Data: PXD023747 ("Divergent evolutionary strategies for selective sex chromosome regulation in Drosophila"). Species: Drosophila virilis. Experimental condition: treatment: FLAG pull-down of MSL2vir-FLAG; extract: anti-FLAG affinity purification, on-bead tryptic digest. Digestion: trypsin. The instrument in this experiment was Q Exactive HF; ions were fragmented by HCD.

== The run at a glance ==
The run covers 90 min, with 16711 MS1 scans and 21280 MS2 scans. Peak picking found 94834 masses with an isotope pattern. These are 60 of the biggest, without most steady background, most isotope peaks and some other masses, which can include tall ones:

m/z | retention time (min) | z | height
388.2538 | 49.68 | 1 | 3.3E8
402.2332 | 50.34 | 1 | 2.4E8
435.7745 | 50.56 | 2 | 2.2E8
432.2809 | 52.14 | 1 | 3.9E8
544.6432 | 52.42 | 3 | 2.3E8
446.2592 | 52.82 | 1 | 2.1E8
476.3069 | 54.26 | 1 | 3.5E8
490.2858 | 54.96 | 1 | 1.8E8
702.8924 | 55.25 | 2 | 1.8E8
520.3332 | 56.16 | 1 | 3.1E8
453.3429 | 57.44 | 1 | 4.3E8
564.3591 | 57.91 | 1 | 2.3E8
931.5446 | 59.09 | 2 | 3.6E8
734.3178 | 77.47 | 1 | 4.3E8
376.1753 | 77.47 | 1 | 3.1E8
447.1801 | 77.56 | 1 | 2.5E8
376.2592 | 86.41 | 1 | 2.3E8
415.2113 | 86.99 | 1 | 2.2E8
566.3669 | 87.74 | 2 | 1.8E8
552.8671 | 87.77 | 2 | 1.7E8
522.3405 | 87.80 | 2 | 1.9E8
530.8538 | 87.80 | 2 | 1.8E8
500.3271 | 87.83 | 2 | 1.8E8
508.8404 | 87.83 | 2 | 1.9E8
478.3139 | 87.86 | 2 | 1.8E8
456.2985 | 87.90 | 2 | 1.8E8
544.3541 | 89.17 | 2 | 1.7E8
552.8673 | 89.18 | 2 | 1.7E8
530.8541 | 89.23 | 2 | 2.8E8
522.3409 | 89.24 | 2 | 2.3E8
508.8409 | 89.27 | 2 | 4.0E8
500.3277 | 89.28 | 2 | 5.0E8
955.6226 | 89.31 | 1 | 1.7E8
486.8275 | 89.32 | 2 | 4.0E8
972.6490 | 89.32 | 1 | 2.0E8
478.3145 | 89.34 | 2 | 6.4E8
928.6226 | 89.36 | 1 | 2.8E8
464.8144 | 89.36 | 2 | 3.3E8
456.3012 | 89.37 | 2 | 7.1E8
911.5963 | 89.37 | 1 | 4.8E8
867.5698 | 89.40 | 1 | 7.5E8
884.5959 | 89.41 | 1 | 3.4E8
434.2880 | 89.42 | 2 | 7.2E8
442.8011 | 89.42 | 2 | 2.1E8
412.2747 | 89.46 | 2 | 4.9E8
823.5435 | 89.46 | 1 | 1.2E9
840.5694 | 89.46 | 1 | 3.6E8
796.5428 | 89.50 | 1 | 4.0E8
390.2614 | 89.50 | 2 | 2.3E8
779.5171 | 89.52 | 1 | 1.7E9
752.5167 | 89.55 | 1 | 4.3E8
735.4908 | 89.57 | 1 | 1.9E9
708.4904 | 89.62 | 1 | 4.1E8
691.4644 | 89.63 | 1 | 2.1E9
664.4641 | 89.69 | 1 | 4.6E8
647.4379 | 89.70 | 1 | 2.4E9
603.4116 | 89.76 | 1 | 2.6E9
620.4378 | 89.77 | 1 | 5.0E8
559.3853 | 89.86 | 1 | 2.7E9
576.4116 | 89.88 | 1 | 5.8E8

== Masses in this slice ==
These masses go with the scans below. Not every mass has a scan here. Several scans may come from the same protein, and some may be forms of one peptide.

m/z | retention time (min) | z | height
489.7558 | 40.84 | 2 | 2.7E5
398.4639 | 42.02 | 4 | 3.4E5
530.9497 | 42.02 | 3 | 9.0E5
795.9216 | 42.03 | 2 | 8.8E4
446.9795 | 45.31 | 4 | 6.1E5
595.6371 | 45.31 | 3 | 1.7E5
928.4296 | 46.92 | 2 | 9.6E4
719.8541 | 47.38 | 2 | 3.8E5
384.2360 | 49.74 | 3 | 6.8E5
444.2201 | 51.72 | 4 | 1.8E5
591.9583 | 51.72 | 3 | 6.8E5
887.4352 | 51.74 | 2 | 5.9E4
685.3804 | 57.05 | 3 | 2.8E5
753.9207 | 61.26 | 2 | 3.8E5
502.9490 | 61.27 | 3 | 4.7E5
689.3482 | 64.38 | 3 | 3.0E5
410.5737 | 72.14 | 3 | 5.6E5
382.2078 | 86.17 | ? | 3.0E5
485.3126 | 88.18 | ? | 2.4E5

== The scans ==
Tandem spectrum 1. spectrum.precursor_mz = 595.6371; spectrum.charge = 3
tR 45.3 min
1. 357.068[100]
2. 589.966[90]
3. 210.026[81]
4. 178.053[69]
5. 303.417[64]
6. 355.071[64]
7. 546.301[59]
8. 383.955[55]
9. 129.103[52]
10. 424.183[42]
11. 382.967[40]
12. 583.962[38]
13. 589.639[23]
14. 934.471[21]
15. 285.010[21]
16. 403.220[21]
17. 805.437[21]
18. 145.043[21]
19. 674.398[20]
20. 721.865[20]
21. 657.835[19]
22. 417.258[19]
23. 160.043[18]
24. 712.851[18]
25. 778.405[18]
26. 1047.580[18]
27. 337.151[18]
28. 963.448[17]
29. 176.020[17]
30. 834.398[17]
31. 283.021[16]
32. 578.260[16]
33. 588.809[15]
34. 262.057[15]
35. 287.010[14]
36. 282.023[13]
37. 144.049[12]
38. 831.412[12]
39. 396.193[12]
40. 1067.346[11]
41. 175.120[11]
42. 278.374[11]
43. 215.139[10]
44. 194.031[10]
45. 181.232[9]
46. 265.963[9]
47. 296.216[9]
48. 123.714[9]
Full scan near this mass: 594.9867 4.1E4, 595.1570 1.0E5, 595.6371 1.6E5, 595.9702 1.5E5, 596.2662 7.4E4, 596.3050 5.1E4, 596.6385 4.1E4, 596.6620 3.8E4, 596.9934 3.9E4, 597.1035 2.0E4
Suggested sequence: QTIEHEIEMKEKNR [99%]
Identified fragments: {"y1": 175.12, "y3": 417.26, "y4": 546.30, "y5": 674.40, "y6": 805.44, "y6++": 403.22, "y7": 934.47, "y8": 1047.58, "y9++": 588.81, "y11++": 721.87, "y12++": 778.41, "y11-H2O++": 712.85, "b7-NH3": 834.40, "b8-NH3": 963.45, "p-H2O+++": 589.64, "p-NH3+++": 589.97}

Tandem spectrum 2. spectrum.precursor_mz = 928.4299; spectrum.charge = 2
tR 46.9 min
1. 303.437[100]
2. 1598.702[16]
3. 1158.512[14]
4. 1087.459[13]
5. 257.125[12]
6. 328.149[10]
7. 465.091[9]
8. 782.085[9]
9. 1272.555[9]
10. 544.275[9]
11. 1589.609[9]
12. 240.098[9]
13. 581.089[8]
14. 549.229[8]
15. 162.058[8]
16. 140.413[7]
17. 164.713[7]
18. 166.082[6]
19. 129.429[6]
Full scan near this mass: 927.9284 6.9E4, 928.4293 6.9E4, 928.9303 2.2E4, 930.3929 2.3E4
Suggested sequence: QQPTELAGGADGADNPEGK isolated at M+1 [60%]; alternatively other [40%]
Identified fragments: {"y5": 544.28, "y12": 1087.46, "y13": 1158.51, "y17": 1598.70, "b2": 257.13, "b2-NH3": 240.10, "PTE internal": 328.15}

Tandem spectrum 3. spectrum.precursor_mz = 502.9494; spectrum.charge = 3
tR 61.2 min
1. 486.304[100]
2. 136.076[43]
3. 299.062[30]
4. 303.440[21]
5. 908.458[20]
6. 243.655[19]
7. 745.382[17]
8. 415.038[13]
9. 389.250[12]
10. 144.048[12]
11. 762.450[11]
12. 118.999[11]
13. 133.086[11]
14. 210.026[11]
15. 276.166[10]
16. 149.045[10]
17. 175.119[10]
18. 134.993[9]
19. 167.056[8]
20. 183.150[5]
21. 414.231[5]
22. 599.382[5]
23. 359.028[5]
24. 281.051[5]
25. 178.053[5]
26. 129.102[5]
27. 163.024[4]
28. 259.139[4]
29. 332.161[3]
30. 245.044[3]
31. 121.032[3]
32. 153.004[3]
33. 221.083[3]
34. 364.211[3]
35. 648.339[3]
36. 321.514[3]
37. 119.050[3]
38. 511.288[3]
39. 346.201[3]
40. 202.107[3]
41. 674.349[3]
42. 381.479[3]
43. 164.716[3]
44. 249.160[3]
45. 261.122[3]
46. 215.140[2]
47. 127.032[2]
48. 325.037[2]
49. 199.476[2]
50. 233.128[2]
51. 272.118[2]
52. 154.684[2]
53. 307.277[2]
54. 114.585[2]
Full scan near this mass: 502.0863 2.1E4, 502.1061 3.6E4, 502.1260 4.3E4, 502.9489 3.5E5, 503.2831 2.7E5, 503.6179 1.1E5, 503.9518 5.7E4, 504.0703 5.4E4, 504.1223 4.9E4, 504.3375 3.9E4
Suggested sequence: GKLDPYAYIPLTR [99%]
Identified fragments: {"y1": 175.12, "y2": 276.17, "y3": 389.25, "y4": 486.30, "y4++": 243.66, "y5": 599.38, "y6": 762.45, "b4": 414.23, "b5": 511.29, "b6": 674.35, "b7": 745.38, "b8": 908.46, "y2-NH3": 259.14, "LT internal": 215.14, "PY-CO internal": 233.13, "PY internal": 261.12, "PYA internal": 332.16, "imm(Y)": 136.08}

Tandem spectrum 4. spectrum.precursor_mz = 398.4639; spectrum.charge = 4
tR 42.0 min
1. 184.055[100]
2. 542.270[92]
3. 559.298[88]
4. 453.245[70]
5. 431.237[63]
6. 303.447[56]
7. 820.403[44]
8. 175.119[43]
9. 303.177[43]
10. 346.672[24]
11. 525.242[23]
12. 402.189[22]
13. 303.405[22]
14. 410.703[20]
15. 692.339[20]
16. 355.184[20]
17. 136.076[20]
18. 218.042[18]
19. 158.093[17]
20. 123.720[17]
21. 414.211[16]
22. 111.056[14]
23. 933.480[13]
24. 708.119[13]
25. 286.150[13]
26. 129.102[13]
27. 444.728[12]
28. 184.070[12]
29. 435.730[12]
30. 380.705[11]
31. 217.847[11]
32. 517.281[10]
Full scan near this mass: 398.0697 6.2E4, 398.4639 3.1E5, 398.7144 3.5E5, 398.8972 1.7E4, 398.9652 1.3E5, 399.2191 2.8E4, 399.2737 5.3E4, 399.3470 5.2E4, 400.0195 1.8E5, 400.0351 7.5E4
Suggested sequence: KRYEDQLVQQQR [99%]
Identified fragments: {"y1": 175.12, "y2": 303.18, "y3": 431.24, "y4": 559.30, "b5": 692.34, "b5++": 346.67, "b6": 820.40, "b6++": 410.70, "b7": 933.48, "y1-NH3": 158.09, "y2-NH3": 286.15, "y3-NH3": 414.21, "y4-NH3": 542.27, "b6-NH3++": 402.19, "imm(Y)": 136.08}

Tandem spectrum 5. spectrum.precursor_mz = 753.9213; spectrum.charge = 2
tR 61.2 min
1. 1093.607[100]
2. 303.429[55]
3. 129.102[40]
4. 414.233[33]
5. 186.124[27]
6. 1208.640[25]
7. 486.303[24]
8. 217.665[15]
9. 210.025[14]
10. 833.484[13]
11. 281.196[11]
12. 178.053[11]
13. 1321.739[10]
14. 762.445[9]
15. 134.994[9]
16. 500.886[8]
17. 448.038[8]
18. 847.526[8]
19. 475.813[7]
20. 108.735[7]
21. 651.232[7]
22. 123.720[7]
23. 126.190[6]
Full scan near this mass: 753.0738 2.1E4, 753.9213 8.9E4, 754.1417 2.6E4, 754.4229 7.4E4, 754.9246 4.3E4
Same neutral mass as scan 3, in a different charge state and at about the same time. The peaks in common include that scan's b4, y4 and y6.
Suggested sequence: GKLDPYAYIPLTR [99%]
Identified fragments: {"y4": 486.30, "y6": 762.45, "y7": 833.48, "y9": 1093.61, "y10": 1208.64, "y11": 1321.74, "b2": 186.12, "b4": 414.23, "b3-H2O": 281.20}

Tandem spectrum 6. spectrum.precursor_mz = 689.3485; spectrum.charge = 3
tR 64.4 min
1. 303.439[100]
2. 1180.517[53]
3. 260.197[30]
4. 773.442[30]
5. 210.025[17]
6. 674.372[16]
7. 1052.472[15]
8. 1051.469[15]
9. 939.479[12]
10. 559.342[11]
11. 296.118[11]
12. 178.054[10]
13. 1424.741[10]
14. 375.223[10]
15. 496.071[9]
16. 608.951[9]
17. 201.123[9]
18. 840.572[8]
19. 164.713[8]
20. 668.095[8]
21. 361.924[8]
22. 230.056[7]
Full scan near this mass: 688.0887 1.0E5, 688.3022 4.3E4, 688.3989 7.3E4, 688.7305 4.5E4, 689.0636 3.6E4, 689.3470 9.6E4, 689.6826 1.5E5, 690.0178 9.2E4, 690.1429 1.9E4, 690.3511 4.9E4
Suggested sequence: STYIREDADEIVDLADLK [90%]
Identified fragments: {"y2": 260.20, "y3": 375.22, "y5": 559.34, "y6": 674.37, "y7": 773.44, "y16++": 939.48, "b9": 1051.47, "b10": 1180.52, "b9 isotope": 1052.47}

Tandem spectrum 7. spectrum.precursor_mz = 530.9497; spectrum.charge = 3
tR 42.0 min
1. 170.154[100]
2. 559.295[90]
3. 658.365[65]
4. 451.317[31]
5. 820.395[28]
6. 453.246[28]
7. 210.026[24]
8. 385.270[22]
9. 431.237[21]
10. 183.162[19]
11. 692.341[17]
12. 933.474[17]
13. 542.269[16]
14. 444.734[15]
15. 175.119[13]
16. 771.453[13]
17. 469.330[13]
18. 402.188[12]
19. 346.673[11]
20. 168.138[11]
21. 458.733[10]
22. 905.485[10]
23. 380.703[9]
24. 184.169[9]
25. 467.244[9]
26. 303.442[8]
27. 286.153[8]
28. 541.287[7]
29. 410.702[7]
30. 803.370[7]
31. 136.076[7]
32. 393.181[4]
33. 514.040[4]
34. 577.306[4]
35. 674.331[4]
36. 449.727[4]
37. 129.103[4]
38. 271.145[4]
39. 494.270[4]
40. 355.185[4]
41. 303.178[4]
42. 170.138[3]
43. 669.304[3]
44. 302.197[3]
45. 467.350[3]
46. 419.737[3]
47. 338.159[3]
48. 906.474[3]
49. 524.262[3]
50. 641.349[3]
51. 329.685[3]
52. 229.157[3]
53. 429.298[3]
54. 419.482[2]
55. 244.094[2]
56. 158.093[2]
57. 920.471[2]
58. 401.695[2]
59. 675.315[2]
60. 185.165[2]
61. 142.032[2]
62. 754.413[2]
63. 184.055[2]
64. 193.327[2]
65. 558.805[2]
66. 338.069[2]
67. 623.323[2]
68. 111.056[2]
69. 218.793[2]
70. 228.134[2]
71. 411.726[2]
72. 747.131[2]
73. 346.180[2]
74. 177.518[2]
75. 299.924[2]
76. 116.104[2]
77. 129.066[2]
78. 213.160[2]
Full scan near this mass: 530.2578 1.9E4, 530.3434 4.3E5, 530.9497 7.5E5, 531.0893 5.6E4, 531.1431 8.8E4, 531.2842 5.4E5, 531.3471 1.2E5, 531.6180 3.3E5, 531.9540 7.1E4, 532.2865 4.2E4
The same neutral mass as scan 4, in a different charge state and at about the same time. The peaks in common include scan 4's b5++, b6, b6++, b7, y1, y2, y3 and y4.
Suggested sequence: KRYEDQLVQQQR [99%]
Identified fragments: {"y1": 175.12, "y2": 303.18, "y3": 431.24, "y4": 559.30, "y5": 658.37, "y5++": 329.69, "y6": 771.45, "b4": 577.31, "b5": 692.34, "b5++": 346.67, "b6": 820.40, "b6++": 410.70, "b7": 933.47, "b7++": 467.24, "y1-NH3": 158.09, "y2-NH3": 286.15, "y4-H2O": 541.29, "y4-NH3": 542.27, "b5-H2O": 674.33, "b5-NH3": 675.32, "b5-NH3++": 338.16, "b6-NH3": 803.37, "b6-H2O++": 401.70, "b6-NH3++": 402.19, "b7-NH3++": 458.73, "a7": 905.49, "LV-CO internal": 185.17, "LV internal": 213.16, "VQ internal": 228.13, "DQ internal": 244.09, "imm(Y)": 136.08}

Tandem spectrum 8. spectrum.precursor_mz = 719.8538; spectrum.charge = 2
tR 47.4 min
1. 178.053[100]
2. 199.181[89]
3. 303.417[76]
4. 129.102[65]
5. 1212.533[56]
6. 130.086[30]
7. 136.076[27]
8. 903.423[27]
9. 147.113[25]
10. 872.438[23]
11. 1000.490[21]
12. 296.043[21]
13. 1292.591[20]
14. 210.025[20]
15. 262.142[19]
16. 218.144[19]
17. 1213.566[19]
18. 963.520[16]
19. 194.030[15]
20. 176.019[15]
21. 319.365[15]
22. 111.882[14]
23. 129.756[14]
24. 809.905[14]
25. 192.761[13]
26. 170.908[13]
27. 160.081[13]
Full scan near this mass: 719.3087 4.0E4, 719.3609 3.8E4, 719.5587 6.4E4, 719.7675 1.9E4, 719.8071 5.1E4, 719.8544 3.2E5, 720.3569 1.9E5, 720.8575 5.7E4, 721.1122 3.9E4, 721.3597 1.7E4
Suggested sequence: ILNEMRDQYEK [80%]; alternatively other [20%]
Identified fragments: {"y1": 147.11, "y9": 1212.53, "b7": 872.44, "b8": 1000.49, "b10": 1292.59, "y1-H2O": 129.10, "y1-NH3": 130.09, "a2": 199.18, "imm(Y)": 136.08}

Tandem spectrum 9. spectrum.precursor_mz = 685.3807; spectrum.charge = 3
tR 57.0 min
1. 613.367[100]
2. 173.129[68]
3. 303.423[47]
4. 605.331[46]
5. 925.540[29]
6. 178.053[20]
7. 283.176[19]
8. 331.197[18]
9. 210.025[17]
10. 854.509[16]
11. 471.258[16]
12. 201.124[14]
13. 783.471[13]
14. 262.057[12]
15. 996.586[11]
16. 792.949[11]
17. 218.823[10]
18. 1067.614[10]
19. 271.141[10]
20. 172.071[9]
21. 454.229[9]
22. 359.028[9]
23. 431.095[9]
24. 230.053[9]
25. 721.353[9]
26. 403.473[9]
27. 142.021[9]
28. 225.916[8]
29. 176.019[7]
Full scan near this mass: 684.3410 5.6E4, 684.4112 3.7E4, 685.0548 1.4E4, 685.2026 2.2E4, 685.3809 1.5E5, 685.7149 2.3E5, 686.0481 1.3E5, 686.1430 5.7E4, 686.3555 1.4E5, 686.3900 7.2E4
Suggested sequence: SIGNVLTSGSAAAAAAVPGKPSK [90%]
Identified fragments: {"y3": 331.20, "y6": 613.37, "y8": 783.47, "y9": 854.51, "y10": 925.54, "y11": 996.59, "y12": 1067.61, "b2": 201.12, "b5": 471.26, "b5-NH3": 454.23, "a2": 173.13, "GN internal": 172.07, "GNV internal": 271.14, "PGK internal": 283.18}

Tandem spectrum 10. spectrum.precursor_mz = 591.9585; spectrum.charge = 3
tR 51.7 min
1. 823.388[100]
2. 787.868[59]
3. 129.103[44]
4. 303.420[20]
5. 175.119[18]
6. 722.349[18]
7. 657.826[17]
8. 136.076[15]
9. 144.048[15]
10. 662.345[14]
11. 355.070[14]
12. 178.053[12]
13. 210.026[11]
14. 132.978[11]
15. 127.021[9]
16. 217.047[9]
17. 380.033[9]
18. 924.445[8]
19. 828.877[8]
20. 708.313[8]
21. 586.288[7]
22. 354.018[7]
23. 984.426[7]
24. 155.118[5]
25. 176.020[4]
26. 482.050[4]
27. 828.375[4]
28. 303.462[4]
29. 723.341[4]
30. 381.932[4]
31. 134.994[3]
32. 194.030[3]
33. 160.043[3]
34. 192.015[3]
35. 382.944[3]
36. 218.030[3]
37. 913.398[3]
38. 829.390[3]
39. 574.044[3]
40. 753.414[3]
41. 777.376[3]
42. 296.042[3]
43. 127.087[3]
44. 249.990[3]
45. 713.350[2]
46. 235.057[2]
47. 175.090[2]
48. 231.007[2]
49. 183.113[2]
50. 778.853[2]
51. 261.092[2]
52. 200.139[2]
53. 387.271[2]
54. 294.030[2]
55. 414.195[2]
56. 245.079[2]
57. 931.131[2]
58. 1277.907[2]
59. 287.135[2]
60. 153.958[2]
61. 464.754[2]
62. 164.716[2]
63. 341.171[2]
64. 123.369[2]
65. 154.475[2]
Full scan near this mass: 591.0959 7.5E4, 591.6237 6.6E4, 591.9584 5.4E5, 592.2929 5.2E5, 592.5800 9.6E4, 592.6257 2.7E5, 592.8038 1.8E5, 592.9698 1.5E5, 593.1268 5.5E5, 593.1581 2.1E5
Suggested sequence: KAMEAYRFDSSALER [99%]
Identified fragments: {"y1": 175.12, "y6": 662.35, "y7": 777.38, "y8": 924.45, "y11++": 657.83, "y12++": 722.35, "y13++": 787.87, "y14++": 823.39, "b2": 200.14, "y2-NH3": 287.14, "y12-H2O++": 713.35, "b2-NH3": 183.11, "p-NH3+++": 586.29, "ME internal": 261.09, "imm(Y)": 136.08}

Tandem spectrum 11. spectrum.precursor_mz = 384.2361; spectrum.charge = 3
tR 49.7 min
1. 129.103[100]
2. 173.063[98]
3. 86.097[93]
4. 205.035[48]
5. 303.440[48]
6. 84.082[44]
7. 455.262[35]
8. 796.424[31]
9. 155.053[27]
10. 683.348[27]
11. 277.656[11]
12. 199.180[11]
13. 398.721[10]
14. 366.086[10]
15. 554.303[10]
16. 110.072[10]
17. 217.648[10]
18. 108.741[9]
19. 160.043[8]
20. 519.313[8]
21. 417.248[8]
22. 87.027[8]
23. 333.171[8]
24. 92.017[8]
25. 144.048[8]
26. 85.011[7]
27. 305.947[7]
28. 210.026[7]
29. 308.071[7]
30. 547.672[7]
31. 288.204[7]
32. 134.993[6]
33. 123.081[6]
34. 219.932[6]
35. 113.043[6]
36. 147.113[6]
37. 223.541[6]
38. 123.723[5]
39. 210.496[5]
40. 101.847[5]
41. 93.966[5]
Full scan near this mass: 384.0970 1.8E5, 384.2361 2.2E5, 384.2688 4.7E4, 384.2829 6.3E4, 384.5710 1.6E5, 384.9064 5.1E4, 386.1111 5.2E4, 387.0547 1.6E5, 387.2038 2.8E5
Suggested sequence: LKLLEHELR [99%]
Identified fragments: {"y2": 288.20, "y3": 417.25, "y4": 554.30, "y4++": 277.66, "y5": 683.35, "y6": 796.42, "y6++": 398.72, "y7++": 455.26, "y8++": 519.31, "y5-H2O++": 333.17, "imm(K-NH3)": 84.08, "imm(L/I)": 86.10, "imm(H)": 110.07}

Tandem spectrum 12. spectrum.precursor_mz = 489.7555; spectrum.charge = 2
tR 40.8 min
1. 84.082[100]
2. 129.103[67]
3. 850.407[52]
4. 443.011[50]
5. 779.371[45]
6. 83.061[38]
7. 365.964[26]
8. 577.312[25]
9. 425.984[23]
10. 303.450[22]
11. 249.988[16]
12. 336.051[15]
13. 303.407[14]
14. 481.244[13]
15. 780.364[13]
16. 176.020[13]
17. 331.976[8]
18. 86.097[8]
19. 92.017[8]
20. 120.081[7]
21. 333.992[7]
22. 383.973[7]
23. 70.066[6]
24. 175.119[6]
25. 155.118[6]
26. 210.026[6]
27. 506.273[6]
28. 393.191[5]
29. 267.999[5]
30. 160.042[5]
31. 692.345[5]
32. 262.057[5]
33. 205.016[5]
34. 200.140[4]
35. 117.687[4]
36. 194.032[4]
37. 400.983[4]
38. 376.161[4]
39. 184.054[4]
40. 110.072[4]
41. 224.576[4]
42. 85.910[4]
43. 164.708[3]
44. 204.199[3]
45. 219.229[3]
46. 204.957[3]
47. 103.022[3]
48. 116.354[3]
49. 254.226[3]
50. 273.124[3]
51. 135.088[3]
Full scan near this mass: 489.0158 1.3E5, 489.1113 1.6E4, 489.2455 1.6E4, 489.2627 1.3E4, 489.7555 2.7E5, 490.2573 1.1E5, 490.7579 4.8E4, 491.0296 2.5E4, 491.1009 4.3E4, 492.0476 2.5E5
Suggested sequence: KASDALSMR [99%]
Identified fragments: {"y1": 175.12, "y3": 393.19, "y4": 506.27, "y5": 577.31, "y6": 692.35, "y7": 779.37, "y8": 850.41, "b2": 200.14, "y3-NH3": 376.16, "p-NH3++": 481.24, "imm(K-NH3)": 84.08, "imm(L/I)": 86.10}

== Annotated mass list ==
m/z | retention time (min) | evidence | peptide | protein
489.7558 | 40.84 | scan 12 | KASDALSMR | Uncharacterized protein, isoform A (B4M1B9)
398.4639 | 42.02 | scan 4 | KRYEDQLVQQQR | AAA+ ATPase domain-containing protein (B4LWT4)
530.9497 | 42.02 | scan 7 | KRYEDQLVQQQR | AAA+ ATPase domain-containing protein (B4LWT4)
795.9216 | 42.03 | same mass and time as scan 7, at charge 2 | KRYEDQLVQQQR | AAA+ ATPase domain-containing protein (B4LWT4)
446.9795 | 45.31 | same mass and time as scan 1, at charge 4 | QTIEHEIEMKEKNR | AAA+ ATPase domain-containing protein (B4LWT4)
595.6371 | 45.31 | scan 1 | QTIEHEIEMKEKNR | AAA+ ATPase domain-containing protein (B4LWT4)
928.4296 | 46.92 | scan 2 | QQPTELAGGADGADNPEGK isolated at M+1 (uncertain) | AAA+ ATPase domain-containing protein (B4LWT4), if the peptide is right
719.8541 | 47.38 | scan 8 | ILNEMRDQYEK (uncertain) | KRT14 of Homo sapiens (or a close relative), a contaminant, if the peptide is right
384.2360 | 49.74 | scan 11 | LKLLEHELR | AAA+ ATPase domain-containing protein (B4LWT4)
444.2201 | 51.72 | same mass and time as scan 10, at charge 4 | KAMEAYRFDSSALER | AAA+ ATPase domain-containing protein (B4LWT4)
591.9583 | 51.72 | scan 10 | KAMEAYRFDSSALER | AAA+ ATPase domain-containing protein (B4LWT4)
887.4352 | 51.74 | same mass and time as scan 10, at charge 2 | KAMEAYRFDSSALER | AAA+ ATPase domain-containing protein (B4LWT4)
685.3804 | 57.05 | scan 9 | SIGNVLTSGSAAAAAAVPGKPSK | Uncharacterized protein, isoform A (B4M1B9)
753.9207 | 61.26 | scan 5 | GKLDPYAYIPLTR | Uncharacterized protein, isoform A (B4M1B9)
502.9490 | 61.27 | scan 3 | GKLDPYAYIPLTR | Uncharacterized protein, isoform A (B4M1B9)
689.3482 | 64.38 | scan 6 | STYIREDADEIVDLADLK | Uncharacterized protein, isoform A (B4M1B9)
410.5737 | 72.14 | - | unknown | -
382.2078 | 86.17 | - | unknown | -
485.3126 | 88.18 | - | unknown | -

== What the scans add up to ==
- Scans 1, 4, 7, 10 and 11: 4 peptides of AAA+ ATPase domain-containing protein (Dvir\GJ23507, B4LWT4). These scans cover residues 45-59, 141-152 and 174-196 of its 603 residues. Scan 2 may belong here too.
- Scans 3, 5, 6, 9 and 12: 4 peptides of Uncharacterized protein, isoform A (Dvir\GJ18881, B4M1B9). These scans cover residues 1160-1200, 1280-1288 and 1342-1354 of its 1404 residues.